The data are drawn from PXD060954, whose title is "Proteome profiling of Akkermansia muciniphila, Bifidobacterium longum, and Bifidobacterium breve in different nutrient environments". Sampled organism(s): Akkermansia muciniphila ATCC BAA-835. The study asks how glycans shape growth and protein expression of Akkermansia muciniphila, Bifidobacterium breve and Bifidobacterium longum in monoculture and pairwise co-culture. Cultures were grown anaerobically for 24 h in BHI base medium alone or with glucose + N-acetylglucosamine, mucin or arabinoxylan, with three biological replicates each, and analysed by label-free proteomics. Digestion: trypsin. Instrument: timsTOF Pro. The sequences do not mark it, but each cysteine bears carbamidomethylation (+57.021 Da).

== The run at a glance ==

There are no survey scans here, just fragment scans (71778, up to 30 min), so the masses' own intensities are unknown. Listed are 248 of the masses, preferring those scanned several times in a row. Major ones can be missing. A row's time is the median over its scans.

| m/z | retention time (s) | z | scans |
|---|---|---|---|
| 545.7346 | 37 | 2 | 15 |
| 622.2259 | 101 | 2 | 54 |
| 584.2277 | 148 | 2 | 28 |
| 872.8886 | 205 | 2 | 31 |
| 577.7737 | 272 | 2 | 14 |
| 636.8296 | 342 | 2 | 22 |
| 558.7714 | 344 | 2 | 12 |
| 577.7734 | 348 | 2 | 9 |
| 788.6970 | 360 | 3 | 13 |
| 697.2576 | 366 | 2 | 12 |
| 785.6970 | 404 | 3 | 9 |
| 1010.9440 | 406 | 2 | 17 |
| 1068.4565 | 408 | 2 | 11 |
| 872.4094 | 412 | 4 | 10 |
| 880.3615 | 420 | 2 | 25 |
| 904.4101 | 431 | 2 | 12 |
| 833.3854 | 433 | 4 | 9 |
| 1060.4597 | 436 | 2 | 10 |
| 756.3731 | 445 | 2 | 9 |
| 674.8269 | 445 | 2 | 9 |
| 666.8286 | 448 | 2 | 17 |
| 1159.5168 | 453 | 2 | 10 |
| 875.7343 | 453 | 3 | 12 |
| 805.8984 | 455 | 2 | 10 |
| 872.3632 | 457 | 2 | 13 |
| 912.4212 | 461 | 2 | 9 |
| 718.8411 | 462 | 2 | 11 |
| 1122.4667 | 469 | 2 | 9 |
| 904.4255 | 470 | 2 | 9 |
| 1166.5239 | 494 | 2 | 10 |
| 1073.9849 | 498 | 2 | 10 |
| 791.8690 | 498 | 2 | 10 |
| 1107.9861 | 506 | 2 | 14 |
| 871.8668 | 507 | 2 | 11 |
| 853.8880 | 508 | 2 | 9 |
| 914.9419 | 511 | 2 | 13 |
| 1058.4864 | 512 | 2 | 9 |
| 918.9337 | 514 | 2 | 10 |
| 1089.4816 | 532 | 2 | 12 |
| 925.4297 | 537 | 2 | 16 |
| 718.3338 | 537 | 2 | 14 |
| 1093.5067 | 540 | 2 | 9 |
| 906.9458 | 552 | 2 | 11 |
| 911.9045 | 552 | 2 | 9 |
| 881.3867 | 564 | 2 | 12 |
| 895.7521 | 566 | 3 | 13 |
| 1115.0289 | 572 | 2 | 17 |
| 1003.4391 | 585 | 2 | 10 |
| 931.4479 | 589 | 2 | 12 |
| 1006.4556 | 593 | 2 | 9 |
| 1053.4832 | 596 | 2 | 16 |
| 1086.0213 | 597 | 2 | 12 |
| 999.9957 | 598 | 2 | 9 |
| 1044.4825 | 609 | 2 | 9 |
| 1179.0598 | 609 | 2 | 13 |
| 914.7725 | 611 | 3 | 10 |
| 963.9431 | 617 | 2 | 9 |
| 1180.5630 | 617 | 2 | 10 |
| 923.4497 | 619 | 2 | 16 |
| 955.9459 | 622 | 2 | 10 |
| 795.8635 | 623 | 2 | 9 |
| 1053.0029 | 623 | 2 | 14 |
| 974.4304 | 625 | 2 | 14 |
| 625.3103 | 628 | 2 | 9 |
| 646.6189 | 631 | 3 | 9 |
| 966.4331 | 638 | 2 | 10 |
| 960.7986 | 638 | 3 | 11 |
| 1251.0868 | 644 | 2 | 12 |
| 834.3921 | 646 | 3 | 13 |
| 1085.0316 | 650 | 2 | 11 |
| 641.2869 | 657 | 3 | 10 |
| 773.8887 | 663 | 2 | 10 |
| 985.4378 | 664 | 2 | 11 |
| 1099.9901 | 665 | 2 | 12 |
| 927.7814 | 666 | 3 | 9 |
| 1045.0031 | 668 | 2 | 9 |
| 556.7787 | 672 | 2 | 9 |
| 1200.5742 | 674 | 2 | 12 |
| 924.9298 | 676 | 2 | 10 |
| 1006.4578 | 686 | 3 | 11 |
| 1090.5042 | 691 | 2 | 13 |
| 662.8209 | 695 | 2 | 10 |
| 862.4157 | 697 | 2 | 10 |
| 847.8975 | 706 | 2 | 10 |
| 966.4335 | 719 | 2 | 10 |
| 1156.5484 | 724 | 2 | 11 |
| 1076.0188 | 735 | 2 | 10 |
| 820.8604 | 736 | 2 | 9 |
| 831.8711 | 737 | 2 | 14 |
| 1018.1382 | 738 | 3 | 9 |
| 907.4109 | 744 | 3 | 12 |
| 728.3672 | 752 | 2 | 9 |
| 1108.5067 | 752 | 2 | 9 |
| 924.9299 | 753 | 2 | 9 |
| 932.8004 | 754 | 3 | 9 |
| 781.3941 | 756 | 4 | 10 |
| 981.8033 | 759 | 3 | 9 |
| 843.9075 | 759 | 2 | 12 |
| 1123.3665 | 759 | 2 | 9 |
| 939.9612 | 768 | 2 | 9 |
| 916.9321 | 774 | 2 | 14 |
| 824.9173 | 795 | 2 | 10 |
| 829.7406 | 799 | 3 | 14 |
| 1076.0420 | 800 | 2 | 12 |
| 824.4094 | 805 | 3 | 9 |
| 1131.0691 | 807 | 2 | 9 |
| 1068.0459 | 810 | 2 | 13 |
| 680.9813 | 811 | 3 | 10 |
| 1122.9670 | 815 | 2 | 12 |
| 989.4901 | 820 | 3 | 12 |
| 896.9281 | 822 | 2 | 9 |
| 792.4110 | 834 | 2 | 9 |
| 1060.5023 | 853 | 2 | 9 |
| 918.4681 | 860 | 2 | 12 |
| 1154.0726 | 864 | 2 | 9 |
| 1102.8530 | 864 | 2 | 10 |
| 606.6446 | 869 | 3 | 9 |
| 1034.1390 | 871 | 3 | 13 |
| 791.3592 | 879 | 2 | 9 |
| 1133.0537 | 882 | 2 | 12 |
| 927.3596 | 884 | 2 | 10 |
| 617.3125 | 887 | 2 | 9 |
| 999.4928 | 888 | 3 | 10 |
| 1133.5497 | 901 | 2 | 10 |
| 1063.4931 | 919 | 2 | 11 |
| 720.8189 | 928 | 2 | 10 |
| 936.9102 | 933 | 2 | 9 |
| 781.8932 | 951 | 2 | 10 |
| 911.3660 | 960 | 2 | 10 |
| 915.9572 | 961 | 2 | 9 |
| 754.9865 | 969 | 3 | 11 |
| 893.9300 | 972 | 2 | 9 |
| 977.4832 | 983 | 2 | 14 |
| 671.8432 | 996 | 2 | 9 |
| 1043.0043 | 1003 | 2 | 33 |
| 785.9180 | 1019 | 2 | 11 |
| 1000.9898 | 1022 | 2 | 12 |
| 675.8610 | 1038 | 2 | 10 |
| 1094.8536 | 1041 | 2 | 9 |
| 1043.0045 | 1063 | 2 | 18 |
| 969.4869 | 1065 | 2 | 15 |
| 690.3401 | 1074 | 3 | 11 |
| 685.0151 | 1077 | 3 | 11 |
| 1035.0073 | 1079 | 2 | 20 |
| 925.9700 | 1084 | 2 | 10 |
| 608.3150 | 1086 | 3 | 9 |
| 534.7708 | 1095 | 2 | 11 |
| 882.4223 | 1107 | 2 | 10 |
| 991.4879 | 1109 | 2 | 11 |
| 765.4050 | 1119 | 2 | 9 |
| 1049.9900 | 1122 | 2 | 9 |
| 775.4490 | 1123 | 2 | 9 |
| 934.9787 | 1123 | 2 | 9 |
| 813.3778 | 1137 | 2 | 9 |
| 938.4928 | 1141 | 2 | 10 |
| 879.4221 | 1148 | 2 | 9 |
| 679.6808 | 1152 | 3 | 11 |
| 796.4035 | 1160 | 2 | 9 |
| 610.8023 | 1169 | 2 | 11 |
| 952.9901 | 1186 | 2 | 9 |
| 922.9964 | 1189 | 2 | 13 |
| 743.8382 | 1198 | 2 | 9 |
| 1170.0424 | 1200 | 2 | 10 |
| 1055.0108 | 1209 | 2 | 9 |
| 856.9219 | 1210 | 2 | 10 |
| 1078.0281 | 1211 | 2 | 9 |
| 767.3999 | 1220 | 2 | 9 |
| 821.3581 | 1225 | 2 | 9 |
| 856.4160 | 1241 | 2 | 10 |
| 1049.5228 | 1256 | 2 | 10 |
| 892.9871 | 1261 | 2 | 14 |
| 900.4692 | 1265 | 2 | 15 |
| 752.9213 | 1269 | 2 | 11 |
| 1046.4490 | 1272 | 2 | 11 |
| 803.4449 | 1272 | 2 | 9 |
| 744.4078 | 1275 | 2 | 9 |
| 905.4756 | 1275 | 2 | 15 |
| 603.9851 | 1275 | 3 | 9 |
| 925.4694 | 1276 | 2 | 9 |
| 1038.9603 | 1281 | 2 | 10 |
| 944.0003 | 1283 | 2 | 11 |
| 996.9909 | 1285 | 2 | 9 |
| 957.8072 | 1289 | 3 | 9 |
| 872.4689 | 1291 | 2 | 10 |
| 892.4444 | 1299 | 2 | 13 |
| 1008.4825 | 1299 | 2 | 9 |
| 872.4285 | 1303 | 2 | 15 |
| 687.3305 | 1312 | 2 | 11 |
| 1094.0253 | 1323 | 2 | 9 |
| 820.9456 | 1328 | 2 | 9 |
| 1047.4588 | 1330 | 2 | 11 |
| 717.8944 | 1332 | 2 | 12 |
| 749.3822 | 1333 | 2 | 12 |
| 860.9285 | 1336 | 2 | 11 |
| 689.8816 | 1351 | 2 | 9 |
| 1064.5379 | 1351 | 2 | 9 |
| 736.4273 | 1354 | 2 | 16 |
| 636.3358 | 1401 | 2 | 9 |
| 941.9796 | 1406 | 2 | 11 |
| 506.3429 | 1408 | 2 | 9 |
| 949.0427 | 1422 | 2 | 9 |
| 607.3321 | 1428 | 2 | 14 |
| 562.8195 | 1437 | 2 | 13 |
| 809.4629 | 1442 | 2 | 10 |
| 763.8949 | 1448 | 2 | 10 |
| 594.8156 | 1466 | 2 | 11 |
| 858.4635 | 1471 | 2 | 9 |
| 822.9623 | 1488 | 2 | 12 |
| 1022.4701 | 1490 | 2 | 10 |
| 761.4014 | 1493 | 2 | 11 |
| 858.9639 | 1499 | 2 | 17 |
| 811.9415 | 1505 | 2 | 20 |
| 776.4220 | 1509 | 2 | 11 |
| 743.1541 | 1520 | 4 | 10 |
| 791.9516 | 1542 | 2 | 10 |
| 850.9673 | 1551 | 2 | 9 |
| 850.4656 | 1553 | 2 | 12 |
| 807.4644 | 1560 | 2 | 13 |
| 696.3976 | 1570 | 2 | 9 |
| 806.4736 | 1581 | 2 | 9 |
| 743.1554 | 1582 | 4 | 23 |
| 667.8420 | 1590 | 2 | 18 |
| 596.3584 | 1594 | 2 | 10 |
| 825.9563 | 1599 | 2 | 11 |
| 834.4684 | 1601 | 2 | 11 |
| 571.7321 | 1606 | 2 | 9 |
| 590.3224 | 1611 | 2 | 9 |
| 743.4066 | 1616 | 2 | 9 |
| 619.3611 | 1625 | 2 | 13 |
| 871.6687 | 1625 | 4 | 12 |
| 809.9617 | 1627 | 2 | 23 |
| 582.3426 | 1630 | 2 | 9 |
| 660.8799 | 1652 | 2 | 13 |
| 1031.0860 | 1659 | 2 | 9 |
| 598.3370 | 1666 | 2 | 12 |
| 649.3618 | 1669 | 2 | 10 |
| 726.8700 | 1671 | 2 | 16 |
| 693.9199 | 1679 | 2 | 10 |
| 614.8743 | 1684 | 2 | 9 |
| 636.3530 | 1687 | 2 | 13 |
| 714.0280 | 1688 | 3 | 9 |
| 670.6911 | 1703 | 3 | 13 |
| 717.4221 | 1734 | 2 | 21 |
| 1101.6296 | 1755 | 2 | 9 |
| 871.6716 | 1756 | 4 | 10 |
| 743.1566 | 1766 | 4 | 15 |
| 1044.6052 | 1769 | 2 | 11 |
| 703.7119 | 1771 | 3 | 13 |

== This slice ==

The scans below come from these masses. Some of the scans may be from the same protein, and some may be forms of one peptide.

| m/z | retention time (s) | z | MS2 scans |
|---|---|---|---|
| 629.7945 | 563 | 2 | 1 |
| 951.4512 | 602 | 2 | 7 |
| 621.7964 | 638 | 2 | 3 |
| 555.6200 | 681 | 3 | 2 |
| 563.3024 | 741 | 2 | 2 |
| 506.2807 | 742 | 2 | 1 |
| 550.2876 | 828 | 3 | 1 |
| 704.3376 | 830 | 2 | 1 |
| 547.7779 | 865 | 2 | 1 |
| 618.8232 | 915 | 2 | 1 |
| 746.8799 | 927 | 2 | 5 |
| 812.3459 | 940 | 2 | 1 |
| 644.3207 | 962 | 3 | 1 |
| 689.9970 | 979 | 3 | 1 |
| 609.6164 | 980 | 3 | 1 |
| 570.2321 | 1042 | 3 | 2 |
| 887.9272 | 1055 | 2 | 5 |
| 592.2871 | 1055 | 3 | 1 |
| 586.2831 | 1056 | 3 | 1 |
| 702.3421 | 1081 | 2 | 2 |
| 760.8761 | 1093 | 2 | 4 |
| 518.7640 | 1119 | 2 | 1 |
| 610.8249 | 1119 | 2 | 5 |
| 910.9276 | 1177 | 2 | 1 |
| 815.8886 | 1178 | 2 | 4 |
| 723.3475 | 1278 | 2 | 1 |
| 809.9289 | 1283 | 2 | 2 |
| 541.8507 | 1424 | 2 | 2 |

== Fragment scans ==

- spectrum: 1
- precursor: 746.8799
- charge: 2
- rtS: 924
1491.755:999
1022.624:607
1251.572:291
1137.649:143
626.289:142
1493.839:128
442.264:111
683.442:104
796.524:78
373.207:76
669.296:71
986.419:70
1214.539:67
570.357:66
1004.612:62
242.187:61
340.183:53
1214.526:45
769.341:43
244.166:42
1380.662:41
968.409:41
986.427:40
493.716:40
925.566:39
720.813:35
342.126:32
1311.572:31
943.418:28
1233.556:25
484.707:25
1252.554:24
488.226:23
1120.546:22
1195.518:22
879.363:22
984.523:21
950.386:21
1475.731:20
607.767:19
Matches:
- LKPDYICMVPEK (60%)
Source protein: Pyridoxine 5'-phosphate synthase (pdxJ, B2URE7), if the peptide is right
Peak labels: 373.207: y3, 1251.572: y10, 626.289: y10++, 242.187: b2, 1120.546: b9, 1233.556: y10-H2O

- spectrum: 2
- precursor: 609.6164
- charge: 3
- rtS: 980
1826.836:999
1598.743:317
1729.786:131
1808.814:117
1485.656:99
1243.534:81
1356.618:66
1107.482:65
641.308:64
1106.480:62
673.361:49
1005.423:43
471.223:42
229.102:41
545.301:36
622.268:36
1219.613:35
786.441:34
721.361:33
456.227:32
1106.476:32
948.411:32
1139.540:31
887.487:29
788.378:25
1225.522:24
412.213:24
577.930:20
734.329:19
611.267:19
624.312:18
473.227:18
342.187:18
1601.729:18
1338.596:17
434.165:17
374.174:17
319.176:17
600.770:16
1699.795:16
Matches:
- PMIELHTGCFANHSGR (99%)
Source protein: Pyridoxine 5'-phosphate synthase (pdxJ, B2URE7)
Peak labels: 319.176: y3, 456.227: y4, 641.308: y6, 788.378: y7, 948.411: y8, 1005.423: y9, 1106.480: y10, 1243.534: y11, 622.268: y11++, 1356.618: y12, 1485.656: y13, 1598.743: y14, 1729.786: y15, 229.102: b2, 342.187: b3, 471.223: b4, 721.361: b6, 1225.522: y11-H2O, 1338.596: y12-H2O, 734.329: y13-H2O++, 1826.836: precursor, 374.174: MIE internal, 1107.482: y10 isotope

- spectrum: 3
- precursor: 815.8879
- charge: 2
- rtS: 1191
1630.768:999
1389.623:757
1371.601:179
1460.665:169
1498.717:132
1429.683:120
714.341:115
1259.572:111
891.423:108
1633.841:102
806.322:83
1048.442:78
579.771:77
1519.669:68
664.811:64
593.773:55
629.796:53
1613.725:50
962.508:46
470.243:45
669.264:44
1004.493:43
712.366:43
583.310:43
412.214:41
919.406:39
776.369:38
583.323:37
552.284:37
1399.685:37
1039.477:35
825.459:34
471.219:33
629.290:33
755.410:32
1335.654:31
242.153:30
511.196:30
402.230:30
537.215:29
Matches:
- LGAPMIELHTGCFAN (99%)
Source protein: Pyridoxine 5'-phosphate synthase (pdxJ, B2URE7)
Peak labels: 511.196: y4, 669.264: y6, 806.322: y7, 919.406: y8, 1048.442: y9, 1389.623: y12, 1460.665: y13, 470.243: b5, 583.323: b6, 712.366: b7, 825.459: b8, 962.508: b9, 714.341: b13++, 1498.717: b14, 1371.601: y12-H2O, 1630.768: precursor

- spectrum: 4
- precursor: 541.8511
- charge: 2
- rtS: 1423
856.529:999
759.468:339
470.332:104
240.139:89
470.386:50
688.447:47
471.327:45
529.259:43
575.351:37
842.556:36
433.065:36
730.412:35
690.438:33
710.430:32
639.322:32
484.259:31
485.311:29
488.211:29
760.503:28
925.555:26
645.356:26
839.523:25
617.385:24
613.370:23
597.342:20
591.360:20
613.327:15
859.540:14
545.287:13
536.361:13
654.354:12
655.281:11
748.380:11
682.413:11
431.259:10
Matches:
- ILPAAFPLLK (99%)
Source protein: Hemolysin A (Amuc_1825, B2UN32)
Peak labels: 470.332: y4, 688.447: y6, 759.468: y7, 856.529: y8, 485.311: y9++, 613.370: b6, 710.430: b7, 484.259: PAAFP internal, 597.342: PAAFPL internal

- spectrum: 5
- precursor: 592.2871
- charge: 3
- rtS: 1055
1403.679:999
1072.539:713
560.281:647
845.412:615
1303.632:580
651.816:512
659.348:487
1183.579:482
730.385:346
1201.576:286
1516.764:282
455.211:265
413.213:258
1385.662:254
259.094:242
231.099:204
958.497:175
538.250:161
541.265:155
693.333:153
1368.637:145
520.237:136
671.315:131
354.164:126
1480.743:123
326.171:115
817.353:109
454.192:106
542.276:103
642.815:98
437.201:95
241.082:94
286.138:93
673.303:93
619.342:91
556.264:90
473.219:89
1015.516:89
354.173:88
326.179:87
Matches:
- EEITTEGGLDAVFHEK (99%)
Source protein: Pyridoxine 5'-phosphate synthase (pdxJ, B2URE7)
Peak labels: 413.213: y3, 560.281: y4, 659.348: y5, 730.385: y6, 845.412: y7, 958.497: y8, 1015.516: y9, 1072.539: y10, 1201.576: y11, 651.816: y12++, 1403.679: y13, 1516.764: y14, 259.094: b2, 473.219: b4, 817.353: b8, 542.276: y4-H2O, 1183.579: y11-H2O, 642.815: y12-H2O++, 1385.662: y13-H2O, 693.333: y13-H2O++, 241.082: b2-H2O, 354.164: b3-H2O, 455.211: b4-H2O, 556.264: b5-H2O, 231.099: a2, 286.138: GLD internal

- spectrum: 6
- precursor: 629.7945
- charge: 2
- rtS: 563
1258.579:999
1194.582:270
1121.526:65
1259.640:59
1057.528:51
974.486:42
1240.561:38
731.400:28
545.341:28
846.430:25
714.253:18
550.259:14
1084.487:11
Matches:
- HM(+15.99)QDADALSVR (90%)
Source protein: Pyridoxine 5'-phosphate synthase (pdxJ, B2URE7)
Peak labels: 545.341: y5, 731.400: y7, 846.430: y8, 974.486: y9, 1121.526: y10, 714.253: b6, 1084.487: b10, 1057.528: y10-CH4SO, 1258.579: precursor

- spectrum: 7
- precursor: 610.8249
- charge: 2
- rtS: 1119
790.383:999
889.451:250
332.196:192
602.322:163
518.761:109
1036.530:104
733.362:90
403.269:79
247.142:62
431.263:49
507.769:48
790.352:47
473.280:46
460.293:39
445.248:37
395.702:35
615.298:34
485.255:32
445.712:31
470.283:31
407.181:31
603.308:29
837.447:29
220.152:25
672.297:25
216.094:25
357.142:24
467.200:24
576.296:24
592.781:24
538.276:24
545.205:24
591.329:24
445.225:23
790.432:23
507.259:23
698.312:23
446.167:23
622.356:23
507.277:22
Matches:
- ALFVGMEQAVR (99%)
Source protein: Pyridoxine 5'-phosphate synthase (pdxJ, B2URE7)
Peak labels: 473.280: y4, 602.322: y5, 733.362: y6, 790.383: y7, 889.451: y8, 445.225: y8++, 1036.530: y9, 518.761: y9++, 332.196: b3, 431.263: b4, 403.269: a4, 247.142: FV internal, 446.167: GMEQ internal

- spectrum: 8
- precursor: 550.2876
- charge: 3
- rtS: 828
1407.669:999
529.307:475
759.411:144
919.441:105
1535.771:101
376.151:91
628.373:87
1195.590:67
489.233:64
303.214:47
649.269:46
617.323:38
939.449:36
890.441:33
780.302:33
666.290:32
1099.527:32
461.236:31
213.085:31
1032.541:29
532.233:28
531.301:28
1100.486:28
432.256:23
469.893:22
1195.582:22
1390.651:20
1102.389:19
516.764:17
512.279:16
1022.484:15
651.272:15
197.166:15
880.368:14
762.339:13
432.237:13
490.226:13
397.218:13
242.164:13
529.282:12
Matches:
- LKPDYICMVPEKR (99%)
Source protein: Pyridoxine 5'-phosphate synthase (pdxJ, B2URE7)
Peak labels: 303.214: y2, 432.256: y3, 529.307: y4, 628.373: y5, 759.411: y6, 919.441: y7, 1032.541: y8, 516.764: y8++, 1195.590: y9, 1407.669: y11, 469.893: y11+++, 1535.771: y12, 617.323: b5, 890.441: b7, 512.279: y4-NH3, 1390.651: y11-NH3, 213.085: PD internal, 376.151: PDY internal, 489.233: PDYI internal, 780.302: PDYICM internal

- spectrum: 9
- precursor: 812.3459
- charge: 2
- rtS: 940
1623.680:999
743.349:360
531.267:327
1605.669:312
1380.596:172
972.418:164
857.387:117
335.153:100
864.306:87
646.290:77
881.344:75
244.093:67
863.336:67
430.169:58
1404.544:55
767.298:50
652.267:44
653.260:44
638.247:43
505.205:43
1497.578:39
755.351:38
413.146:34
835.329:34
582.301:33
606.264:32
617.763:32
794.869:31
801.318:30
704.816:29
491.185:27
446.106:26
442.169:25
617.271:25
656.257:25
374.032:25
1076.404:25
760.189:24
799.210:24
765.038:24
Matches:
- ENFGGFDNPDPVCR (99%)
Source protein: Sulfatase-modifying factor enzyme domain-containing protein (Amuc_1078, B2UR19)
Peak labels: 335.153: y2, 531.267: y4, 646.290: y5, 743.349: y6, 857.387: y7, 972.418: y8, 617.271: y11++, 1380.596: y12, 244.093: b2, 505.205: b5, 652.267: b6, 767.298: b7, 881.344: b8, 430.169: b4-H2O, 863.336: b8-H2O, 864.306: b8-NH3, 1076.404: b10-NH3, 1623.680: precursor

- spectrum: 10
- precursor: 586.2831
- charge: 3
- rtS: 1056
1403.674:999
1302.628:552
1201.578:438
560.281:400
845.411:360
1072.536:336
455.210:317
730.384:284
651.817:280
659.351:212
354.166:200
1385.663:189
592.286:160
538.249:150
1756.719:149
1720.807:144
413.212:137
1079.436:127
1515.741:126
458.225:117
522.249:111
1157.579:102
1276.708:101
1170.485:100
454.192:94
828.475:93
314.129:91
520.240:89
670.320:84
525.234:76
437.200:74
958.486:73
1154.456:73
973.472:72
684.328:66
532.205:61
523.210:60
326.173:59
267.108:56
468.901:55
Compared with scan 5, this peptide measures about 18.01 Da lighter. Shared peaks include that scan's y5, y6, y7, y8, y10, y11, y12++ and y13. Moved by the same mass: that scan's b4 to 455.210.
Matches:
- (-18.01)-EEITTEGGLDAVFHEK (70%)
Source protein: Pyridoxine 5'-phosphate synthase (pdxJ, B2URE7), if the peptide is right
Peak labels: 413.212: y3, 560.281: y4, 659.351: y5, 730.384: y6, 845.411: y7, 958.486: y8, 1072.536: y10, 1201.578: y11, 1302.628: y12, 651.817: y12++, 1403.674: y13, 354.166: b3, 455.210: b4, 592.286: y11-H2O++, 1385.663: y13-H2O, 437.200: b4-H2O, 538.249: b5-H2O, 326.173: a3, 267.108: HE internal

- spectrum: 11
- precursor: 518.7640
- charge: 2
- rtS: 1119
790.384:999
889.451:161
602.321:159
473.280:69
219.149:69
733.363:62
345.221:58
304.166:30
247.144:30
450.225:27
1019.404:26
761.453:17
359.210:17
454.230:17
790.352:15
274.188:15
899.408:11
Relative to scan 7, this peptide measures about 184.12 Da lighter. The peaks in common include scan 7's y4, y5, y6, y7 and y8. Shifted by that mass: scan 7's b4 to 247.144 (b2 here).
Matches:
- FVGMEQAVR (99%)
Source protein: Pyridoxine 5'-phosphate synthase (pdxJ, B2URE7)
Peak labels: 274.188: y2, 345.221: y3, 473.280: y4, 602.321: y5, 733.363: y6, 790.384: y7, 889.451: y8, 247.144: b2, 304.166: b3, 219.149: a2

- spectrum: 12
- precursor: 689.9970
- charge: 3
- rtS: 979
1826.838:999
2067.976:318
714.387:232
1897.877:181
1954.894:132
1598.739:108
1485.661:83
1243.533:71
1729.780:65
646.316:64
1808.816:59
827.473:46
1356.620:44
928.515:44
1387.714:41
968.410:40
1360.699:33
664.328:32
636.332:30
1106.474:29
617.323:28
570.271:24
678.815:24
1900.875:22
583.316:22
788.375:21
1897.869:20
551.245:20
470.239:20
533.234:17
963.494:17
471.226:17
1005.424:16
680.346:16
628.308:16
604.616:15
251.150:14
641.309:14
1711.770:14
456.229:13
Against scan 2, the neutral mass is about 241.14 Da heavier. Recurring here: scan 2's y7, y9, y10, y11, y12, y13, y14 and y15. Shifted by that mass: that scan's b2 to 470.239 (b5 here), b3 to 583.316 (b6 here).
Matches:
- LGAPMIELHTGCFANHSGR (99%)
Source protein: Pyridoxine 5'-phosphate synthase (pdxJ, B2URE7)
Peak labels: 456.229: y4, 570.271: y5, 641.309: y6, 788.375: y7, 1005.424: y9, 1106.474: y10, 1243.533: y11, 1356.620: y12, 678.815: y12++, 1485.661: y13, 1598.739: y14, 1729.780: y15, 1826.838: y16, 1897.877: y17, 1954.894: y18, 470.239: b5, 583.316: b6, 1711.770: y15-H2O, 1808.816: y16-H2O, 2067.976: precursor, 251.150: LH internal, 471.226: PMIE internal
Likely also present: TGSGFTLPGGGVTAR, charge 2, m/z 689.36; its peaks: 551.245: b6, 664.328: b7, 714.387: y8, 827.473: y9, 928.515: y10

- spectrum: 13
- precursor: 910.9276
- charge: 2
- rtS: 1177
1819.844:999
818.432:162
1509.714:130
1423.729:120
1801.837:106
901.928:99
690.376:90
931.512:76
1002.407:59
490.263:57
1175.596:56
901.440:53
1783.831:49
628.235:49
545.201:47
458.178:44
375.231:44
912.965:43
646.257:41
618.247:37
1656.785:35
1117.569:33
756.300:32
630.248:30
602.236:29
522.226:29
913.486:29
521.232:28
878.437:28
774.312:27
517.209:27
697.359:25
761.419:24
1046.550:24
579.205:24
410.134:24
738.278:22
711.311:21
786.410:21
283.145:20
Matches: unknown
A peptide near this m/z would explain some peaks: YFM(+15.99)STGADLGASLDSLR, charge 2, m/z 910.43; its peaks: 458.178: b3, 490.263: y4, 646.257: b5, 690.376: y6, 761.419: y7, 774.312: b7, 818.432: y8, 1046.550: y10, 1509.714: y15, 1656.785: y16

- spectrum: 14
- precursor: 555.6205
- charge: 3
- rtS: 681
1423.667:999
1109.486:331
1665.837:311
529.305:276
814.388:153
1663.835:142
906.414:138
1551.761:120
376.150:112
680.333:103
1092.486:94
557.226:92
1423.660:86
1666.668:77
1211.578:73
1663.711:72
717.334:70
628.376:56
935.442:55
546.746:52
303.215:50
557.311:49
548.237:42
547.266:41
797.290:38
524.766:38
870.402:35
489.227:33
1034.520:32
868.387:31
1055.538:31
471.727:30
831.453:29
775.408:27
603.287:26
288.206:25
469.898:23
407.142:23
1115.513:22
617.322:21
Compared with scan 8, the neutral mass is about 16.00 Da heavier. The peaks in common include that scan's b5, y2, y4 and y5. Moved by the same mass, divided by the ion's charge: scan 8's y6 to 775.408, y7 to 935.442, y8++ to 524.766, y9 to 1211.578, y11 to 1423.667.
Matches:
- LKPDYICM(+15.99)VPEKR (99%)
Source protein: Pyridoxine 5'-phosphate synthase (pdxJ, B2URE7)
Peak labels: 303.215: y2, 529.305: y4, 628.376: y5, 775.408: y6, 935.442: y7, 524.766: y8++, 1211.578: y9, 1423.667: y11, 1551.761: y12, 617.322: b5, 376.150: PDY internal, 407.142: CM(+15.99)V internal

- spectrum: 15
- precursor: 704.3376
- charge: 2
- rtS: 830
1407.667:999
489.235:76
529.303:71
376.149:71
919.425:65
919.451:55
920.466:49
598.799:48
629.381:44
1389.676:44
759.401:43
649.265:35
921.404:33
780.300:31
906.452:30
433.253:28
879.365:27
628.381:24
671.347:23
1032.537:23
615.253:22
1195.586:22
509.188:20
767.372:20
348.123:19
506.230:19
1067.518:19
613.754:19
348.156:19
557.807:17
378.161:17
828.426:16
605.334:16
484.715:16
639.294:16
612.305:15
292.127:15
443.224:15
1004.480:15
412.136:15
Against scan 8, this peptide measures about 241.18 Da lighter. Recurring here: scan 8's y4, y5, y7, y8 and y9. Shifted by that mass: scan 8's b5 to 376.149 (b3 here), b7 to 649.265 (b5 here).
Matches:
- PDYICMVPEKR (99%)
Source protein: Pyridoxine 5'-phosphate synthase (pdxJ, B2URE7)
Peak labels: 529.303: y4, 628.381: y5, 919.451: y7, 1032.537: y8, 1195.586: y9, 376.149: b3, 489.235: b4, 649.265: b5, 780.300: b6, 879.365: b7, 348.156: a3, 1407.667: precursor

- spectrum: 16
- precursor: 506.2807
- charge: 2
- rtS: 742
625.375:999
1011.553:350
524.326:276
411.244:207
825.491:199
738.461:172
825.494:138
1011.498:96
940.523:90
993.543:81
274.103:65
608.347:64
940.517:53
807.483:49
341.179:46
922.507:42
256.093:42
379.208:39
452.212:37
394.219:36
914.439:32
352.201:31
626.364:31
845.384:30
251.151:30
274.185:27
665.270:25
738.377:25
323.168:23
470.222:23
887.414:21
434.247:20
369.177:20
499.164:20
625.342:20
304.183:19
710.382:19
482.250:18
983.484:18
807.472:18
Matches:
- ADSITLHVR (99%)
Source protein: Pyridoxine 5'-phosphate synthase (pdxJ, B2URE7)
Peak labels: 274.185: y2, 411.244: y3, 524.326: y4, 625.375: y5, 738.461: y6, 825.494: y7, 940.523: y8, 274.103: b3, 738.377: b7, 394.219: y3-NH3, 608.347: y5-NH3, 304.183: y5-H2O++, 807.483: y7-H2O, 922.507: y8-H2O, 256.093: b3-H2O, 369.177: b4-H2O, 470.222: b5-H2O, 710.382: a7, 1011.553: precursor, 251.151: LH internal

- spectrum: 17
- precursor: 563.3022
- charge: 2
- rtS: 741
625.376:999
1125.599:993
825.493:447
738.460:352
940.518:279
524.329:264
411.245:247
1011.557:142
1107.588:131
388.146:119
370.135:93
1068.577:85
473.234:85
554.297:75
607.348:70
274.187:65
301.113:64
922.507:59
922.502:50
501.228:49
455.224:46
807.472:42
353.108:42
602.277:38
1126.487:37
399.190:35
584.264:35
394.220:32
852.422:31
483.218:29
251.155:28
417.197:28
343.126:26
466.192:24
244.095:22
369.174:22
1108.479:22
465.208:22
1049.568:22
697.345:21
Relative to scan 16, this peptide measures about 114.04 Da heavier. The peaks in common include that scan's y2, y3, y4, y5, y6, y7 and y8. Shifted by that mass: that scan's b3 to 388.146 (b5 here), b7 to 852.422 (b9 here).
Matches:
- GGADSITLHVR (99%)
Source protein: Pyridoxine 5'-phosphate synthase (pdxJ, B2URE7)
Peak labels: 274.187: y2, 411.245: y3, 524.329: y4, 625.376: y5, 738.460: y6, 825.493: y7, 940.518: y8, 1011.557: y9, 1068.577: y10, 301.113: b4, 388.146: b5, 501.228: b6, 602.277: b7, 852.422: b9, 394.220: y3-NH3, 922.507: y8-H2O, 370.135: b5-H2O, 483.218: b6-H2O, 584.264: b7-H2O, 697.345: b8-H2O, 473.234: a6, 554.297: precursor-H2O++, 1125.599: precursor, 417.197: DSIT internal

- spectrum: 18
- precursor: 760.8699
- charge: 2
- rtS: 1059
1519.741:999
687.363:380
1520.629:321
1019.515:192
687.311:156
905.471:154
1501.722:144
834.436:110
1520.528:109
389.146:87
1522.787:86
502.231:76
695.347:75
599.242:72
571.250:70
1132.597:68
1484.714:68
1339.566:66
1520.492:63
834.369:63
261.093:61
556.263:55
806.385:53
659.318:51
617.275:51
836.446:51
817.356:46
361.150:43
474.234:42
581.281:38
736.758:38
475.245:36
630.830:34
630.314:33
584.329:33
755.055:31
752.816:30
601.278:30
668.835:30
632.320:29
Matches:
- MEGALNAFPVSAEGK (99%)
Source protein: Hemolysin A (Amuc_1825, B2UN32)
Peak labels: 687.363: y7, 834.436: y8, 905.471: y9, 1019.515: y10, 1132.597: y11, 630.830: y13++, 695.347: y14++, 261.093: b2, 389.146: b4, 502.231: b5, 687.311: b7, 834.369: b8, 599.242: b6-NH3, 817.356: b8-NH3, 361.150: a4, 474.234: a5, 659.318: a7, 806.385: a8

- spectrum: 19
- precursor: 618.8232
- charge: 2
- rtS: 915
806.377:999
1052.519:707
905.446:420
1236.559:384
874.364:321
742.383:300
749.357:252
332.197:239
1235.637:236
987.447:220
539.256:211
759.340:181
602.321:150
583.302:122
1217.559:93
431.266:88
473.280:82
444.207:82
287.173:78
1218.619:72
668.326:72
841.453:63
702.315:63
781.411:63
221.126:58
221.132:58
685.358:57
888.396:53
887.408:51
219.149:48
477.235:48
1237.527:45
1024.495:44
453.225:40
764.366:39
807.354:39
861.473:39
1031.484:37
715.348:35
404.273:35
Compared with scan 7, the neutral mass is about 16.00 Da heavier. Shared peaks include that scan's b3, b4, y4 and y5. Moved by the same mass, divided by the ion's charge: that scan's y6 to 749.357, y7 to 806.377, y8 to 905.446, y8++ to 453.225, y9 to 1052.519.
Matches:
- ALFVGM(+15.99)EQAVR (99%)
Source protein: Pyridoxine 5'-phosphate synthase (pdxJ, B2URE7)
Peak labels: 473.280: y4, 602.321: y5, 749.357: y6, 806.377: y7, 905.446: y8, 453.225: y8++, 1052.519: y9, 583.302: y10++, 332.197: b3, 431.266: b4, 764.366: b7, 685.358: y6-CH4SO, 742.383: y7-CH4SO, 841.453: y8-CH4SO

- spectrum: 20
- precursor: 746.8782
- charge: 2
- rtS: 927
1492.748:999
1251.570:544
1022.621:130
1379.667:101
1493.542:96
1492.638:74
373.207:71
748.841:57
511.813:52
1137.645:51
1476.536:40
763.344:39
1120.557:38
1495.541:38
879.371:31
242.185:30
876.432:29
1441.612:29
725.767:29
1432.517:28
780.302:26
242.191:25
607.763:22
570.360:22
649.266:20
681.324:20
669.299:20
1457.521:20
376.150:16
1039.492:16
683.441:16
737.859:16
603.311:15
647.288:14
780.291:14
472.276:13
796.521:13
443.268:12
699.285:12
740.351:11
Compared with scan 8, this peptide measures about 156.10 Da lighter. Moved by the same mass: scan 8's y4 to 373.207 (y3 here), y5 to 472.276 (y4 here), y6 to 603.311 (y5 here), y7 to 763.344 (y6 here), y8 to 876.432 (y7 here).
Matches:
- LKPDYICMVPEK (99%)
Source protein: Pyridoxine 5'-phosphate synthase (pdxJ, B2URE7)
Peak labels: 373.207: y3, 472.276: y4, 603.311: y5, 763.344: y6, 876.432: y7, 1039.492: y8, 1251.570: y10, 1379.667: y11, 242.185: b2, 1120.557: b9, 681.324: y11-H2O++, 1492.748: precursor, 376.150: PDY internal, 649.266: PDYIC internal, 780.302: PDYICM internal

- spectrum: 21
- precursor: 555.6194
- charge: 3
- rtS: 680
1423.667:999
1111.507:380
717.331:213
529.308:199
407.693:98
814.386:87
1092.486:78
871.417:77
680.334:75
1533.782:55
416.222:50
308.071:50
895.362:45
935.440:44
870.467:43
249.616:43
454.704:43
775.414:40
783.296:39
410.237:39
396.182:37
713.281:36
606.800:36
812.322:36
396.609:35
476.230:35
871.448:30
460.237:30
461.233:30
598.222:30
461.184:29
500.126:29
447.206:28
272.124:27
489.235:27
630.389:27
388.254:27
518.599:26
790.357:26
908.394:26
The same precursor as scan 14 and at about the same time. Recurring here: scan 14's y4, y6, y7 and y11.
Matches:
- LKPDYICM(+15.99)VPEKR (90%)
Source protein: Pyridoxine 5'-phosphate synthase (pdxJ, B2URE7)
Peak labels: 529.308: y4, 775.414: y6, 935.440: y7, 1423.667: y11, 871.448: y7-CH4SO, 1533.782: y12-H2O, 308.071: CM(+15.99) internal, 489.235: PDYI internal

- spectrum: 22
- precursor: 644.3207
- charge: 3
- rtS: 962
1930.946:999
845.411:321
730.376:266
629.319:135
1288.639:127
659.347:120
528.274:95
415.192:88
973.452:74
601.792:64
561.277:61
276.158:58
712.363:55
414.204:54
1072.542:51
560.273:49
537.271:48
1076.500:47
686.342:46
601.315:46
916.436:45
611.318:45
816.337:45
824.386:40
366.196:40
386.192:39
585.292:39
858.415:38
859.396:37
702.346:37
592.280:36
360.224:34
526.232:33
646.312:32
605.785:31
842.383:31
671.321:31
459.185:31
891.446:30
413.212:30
Compared with scan 5, this peptide measures about 156.10 Da heavier. The peaks in common include scan 5's y3, y4, y5, y7 and y10. Shifted by that mass: that scan's b2 to 415.192 (b3 here), b4 to 629.319 (b5 here), b8 to 973.452 (b9 here).
Matches:
- REEITTEGGLDAVFHEK (99%)
Source protein: Pyridoxine 5'-phosphate synthase (pdxJ, B2URE7)
Peak labels: 276.158: y2, 413.212: y3, 560.273: y4, 659.347: y5, 845.411: y7, 1072.542: y10, 702.346: y13++, 415.192: b3, 528.274: b4, 629.319: b5, 730.376: b6, 916.436: b8, 973.452: b9, 686.342: b13++, 414.204: y7-H2O++, 611.318: b5-H2O, 712.363: b6-H2O, 842.383: b7-NH3, 592.280: b11-H2O++, 1930.946: precursor

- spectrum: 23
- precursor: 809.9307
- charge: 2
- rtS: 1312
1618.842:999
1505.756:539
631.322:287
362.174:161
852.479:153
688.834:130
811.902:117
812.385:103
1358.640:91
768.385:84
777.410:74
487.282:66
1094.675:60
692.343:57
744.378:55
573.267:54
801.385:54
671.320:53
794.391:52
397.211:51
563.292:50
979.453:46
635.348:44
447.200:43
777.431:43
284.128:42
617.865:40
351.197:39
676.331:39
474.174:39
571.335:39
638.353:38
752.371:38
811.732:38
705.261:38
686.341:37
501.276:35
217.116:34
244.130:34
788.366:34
Matches: unassigned

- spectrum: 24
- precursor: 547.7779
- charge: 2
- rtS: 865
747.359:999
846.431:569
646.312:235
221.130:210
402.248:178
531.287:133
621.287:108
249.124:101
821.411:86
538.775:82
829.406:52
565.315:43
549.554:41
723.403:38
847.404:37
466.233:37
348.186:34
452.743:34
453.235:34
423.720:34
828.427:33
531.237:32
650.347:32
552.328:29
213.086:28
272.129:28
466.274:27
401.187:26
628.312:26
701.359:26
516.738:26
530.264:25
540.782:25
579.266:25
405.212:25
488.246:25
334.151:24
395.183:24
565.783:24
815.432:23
Matches:
- TFVTDELNR (99%)
Source protein: Hemolysin A (Amuc_1825, B2UN32)
Peak labels: 402.248: y3, 531.287: y4, 646.312: y5, 747.359: y6, 846.431: y7, 423.720: y7++, 249.124: b2, 348.186: b3, 628.312: y5-H2O, 828.427: y7-H2O, 829.406: y7-NH3, 488.246: y8-H2O++, 221.130: a2, 538.775: precursor-H2O++

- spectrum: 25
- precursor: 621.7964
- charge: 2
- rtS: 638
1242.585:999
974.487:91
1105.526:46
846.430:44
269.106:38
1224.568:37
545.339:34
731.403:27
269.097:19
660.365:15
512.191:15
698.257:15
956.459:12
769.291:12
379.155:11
Relative to scan 6, the neutral mass is about 16.00 Da lighter. The peaks in common include scan 6's y5, y7, y8 and y9. Moved by the same mass: that scan's b6 to 698.257, y10 to 1105.526.
Matches:
- HMQDADALSVR (99%)
Source protein: Pyridoxine 5'-phosphate synthase (pdxJ, B2URE7)
Peak labels: 545.339: y5, 660.365: y6, 731.403: y7, 846.430: y8, 974.487: y9, 1105.526: y10, 269.106: b2, 512.191: b4, 698.257: b6, 769.291: b7, 379.155: b3-H2O, 1242.585: precursor

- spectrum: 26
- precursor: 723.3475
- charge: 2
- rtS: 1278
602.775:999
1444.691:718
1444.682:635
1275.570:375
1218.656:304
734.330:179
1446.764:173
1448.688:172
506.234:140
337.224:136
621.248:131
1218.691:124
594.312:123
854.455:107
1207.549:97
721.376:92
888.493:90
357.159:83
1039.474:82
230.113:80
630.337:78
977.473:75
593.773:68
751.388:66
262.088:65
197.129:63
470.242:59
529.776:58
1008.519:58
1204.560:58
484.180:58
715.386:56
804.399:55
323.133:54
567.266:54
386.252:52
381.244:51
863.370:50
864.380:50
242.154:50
Relative to scan 3, this peptide measures about 185.08 Da lighter. The peaks in common include that scan's b5. Shifted by that mass: scan 3's y6 to 484.180 (y4 here), y7 to 621.248 (y5 here), y8 to 734.330 (y6 here), y9 to 863.370 (y7 here), y12 to 1204.560 (y10 here).
Matches:
- LGAPMIELHTGCF (99%)
Source protein: Pyridoxine 5'-phosphate synthase (pdxJ, B2URE7)
Peak labels: 484.180: y4, 621.248: y5, 734.330: y6, 863.370: y7, 1204.560: y10, 602.775: y10++, 1275.570: y11, 242.154: b3, 470.242: b5, 593.773: y10-H2O++, 357.159: GAPM internal, 864.380: y7 isotope

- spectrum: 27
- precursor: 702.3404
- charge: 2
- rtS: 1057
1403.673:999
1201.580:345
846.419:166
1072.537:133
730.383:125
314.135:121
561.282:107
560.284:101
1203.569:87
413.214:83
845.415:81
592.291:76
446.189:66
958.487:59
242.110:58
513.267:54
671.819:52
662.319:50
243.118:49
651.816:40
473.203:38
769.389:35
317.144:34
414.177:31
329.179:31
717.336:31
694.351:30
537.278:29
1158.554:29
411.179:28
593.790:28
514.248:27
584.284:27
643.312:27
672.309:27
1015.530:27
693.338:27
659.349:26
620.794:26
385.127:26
Compared with scan 5, the neutral mass is about 371.17 Da lighter. The peaks in common include scan 5's y5, y6, y7, y8, y9, y10, y11 and y12++. Shifted by that mass: that scan's b8 to 446.189 (b5 here).
Matches:
- TTEGGLDAVFHEK (99%)
Source protein: Pyridoxine 5'-phosphate synthase (pdxJ, B2URE7)
Peak labels: 413.214: y3, 560.284: y4, 659.349: y5, 730.383: y6, 845.415: y7, 958.487: y8, 1015.530: y9, 1072.537: y10, 1201.580: y11, 651.816: y12++, 446.189: b5, 592.291: y11-H2O++, 643.312: y12-NH3++, 314.135: b3-H2O, 693.338: precursor-H2O++, 1403.673: precursor, 414.177: FHE internal

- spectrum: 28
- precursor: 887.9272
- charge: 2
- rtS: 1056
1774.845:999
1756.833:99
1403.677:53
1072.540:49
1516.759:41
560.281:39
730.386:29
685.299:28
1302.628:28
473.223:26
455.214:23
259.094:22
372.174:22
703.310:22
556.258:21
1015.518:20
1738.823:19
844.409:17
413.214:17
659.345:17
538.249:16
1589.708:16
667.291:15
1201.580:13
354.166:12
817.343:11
The same neutral mass as scan 5, at another charge and at about the same time. Recurring here: that scan's y4, y5, y6, y9, y10, y11, y13 and y14.
Matches:
- EEITTEGGLDAVFHEK (99%)
Source protein: Pyridoxine 5'-phosphate synthase (pdxJ, B2URE7)
Peak labels: 413.214: y3, 560.281: y4, 659.345: y5, 730.386: y6, 1015.518: y9, 1072.540: y10, 1201.580: y11, 1302.628: y12, 1403.677: y13, 1516.759: y14, 259.094: b2, 372.174: b3, 473.223: b4, 703.310: b6, 354.166: b3-H2O, 455.214: b4-H2O, 556.258: b5-H2O, 685.299: b6-H2O, 1774.845: precursor

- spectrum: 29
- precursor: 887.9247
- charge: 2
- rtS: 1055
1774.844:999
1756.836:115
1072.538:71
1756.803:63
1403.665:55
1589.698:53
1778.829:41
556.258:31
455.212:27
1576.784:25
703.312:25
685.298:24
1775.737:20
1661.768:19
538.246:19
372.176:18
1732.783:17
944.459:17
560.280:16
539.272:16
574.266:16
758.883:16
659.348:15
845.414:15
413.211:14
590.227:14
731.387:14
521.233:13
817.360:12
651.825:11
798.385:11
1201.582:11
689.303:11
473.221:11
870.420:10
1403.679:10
The same neutral mass as scan 5, in a different charge state and at about the same time. The peaks in common include scan 5's y3, y4, y5, y7, y10, y11, y12++ and y13.
Matches:
- EEITTEGGLDAVFHEK (99%)
Source protein: Pyridoxine 5'-phosphate synthase (pdxJ, B2URE7)
Peak labels: 413.211: y3, 560.280: y4, 659.348: y5, 845.414: y7, 1072.538: y10, 1201.582: y11, 651.825: y12++, 1403.679: y13, 758.883: y14++, 372.176: b3, 473.221: b4, 574.266: b5, 703.312: b6, 817.360: b8, 455.212: b4-H2O, 556.258: b5-H2O, 685.298: b6-H2O, 1774.844: precursor

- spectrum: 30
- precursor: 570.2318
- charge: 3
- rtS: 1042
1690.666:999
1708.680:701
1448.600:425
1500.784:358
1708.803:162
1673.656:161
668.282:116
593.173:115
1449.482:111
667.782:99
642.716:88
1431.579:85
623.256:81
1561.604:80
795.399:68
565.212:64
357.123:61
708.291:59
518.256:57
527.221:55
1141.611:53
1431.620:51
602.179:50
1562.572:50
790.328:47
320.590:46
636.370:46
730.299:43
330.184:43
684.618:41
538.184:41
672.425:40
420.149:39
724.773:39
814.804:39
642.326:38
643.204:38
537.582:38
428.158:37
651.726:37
Matches: unassigned

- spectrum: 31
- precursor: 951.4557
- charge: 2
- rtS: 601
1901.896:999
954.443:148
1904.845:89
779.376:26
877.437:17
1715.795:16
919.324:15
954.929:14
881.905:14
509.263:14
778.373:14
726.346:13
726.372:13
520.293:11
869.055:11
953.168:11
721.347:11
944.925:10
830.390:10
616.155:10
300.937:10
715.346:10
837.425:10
Matches: unassigned

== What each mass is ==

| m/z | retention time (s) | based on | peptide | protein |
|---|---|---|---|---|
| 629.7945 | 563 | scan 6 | HM(+15.99)QDADALSVR | pdxJ |
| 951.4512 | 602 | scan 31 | no label | - |
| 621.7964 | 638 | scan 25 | HMQDADALSVR | pdxJ |
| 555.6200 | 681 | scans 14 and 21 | LKPDYICM(+15.99)VPEKR | pdxJ |
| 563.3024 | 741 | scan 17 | GGADSITLHVR | pdxJ |
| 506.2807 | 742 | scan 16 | ADSITLHVR | pdxJ |
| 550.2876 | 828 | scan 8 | LKPDYICMVPEKR | pdxJ |
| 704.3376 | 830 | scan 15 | PDYICMVPEKR | pdxJ |
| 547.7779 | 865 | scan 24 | TFVTDELNR | Hemolysin A (B2UN32) |
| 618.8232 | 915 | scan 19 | ALFVGM(+15.99)EQAVR | pdxJ |
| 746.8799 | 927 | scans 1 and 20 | LKPDYICMVPEK | pdxJ |
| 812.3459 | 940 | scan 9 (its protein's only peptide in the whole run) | ENFGGFDNPDPVCR | Sulfatase-modifying factor enzyme domain-containing protein (B2UR19) (rests on one peptide) |
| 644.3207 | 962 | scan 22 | REEITTEGGLDAVFHEK | pdxJ |
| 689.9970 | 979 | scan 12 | LGAPMIELHTGCFANHSGR | pdxJ |
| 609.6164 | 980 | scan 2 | PMIELHTGCFANHSGR | pdxJ |
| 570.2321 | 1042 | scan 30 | no label | - |
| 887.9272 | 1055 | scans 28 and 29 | EEITTEGGLDAVFHEK | pdxJ |
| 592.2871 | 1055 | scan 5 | EEITTEGGLDAVFHEK | pdxJ |
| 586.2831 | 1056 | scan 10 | (-18.01)-EEITTEGGLDAVFHEK (uncertain) | pdxJ, if the peptide is right |
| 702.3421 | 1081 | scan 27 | TTEGGLDAVFHEK | pdxJ |
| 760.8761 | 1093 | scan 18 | MEGALNAFPVSAEGK | Hemolysin A (B2UN32) |
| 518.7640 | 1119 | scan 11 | FVGMEQAVR | pdxJ |
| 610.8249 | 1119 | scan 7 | ALFVGMEQAVR | pdxJ |
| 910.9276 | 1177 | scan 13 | no label | - |
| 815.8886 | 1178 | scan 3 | LGAPMIELHTGCFAN | pdxJ |
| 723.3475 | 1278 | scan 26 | LGAPMIELHTGCF | pdxJ |
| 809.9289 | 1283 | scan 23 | no label | - |
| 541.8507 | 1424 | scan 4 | ILPAAFPLLK | Hemolysin A (B2UN32) |

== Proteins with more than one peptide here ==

- Scans 2, 3, 5, 6, 7, 8, 11, 12, 14, 15, 16, 17, 19, 20, 21, 22, 25, 26, 27, 28 and 29: 15 peptides of Pyridoxine 5'-phosphate synthase (pdxJ, B2URE7). These scans cover residues 41-51, 56-66, 90-118, 151-169 and 226-236 of its 246 residues. Scans 1 and 10 may belong here too.
- Scans 4, 18 and 24: 3 peptides of Hemolysin A (Amuc_1825, B2UN32). These scans cover residues 67-81, 160-169 and 210-218 of its 242 residues.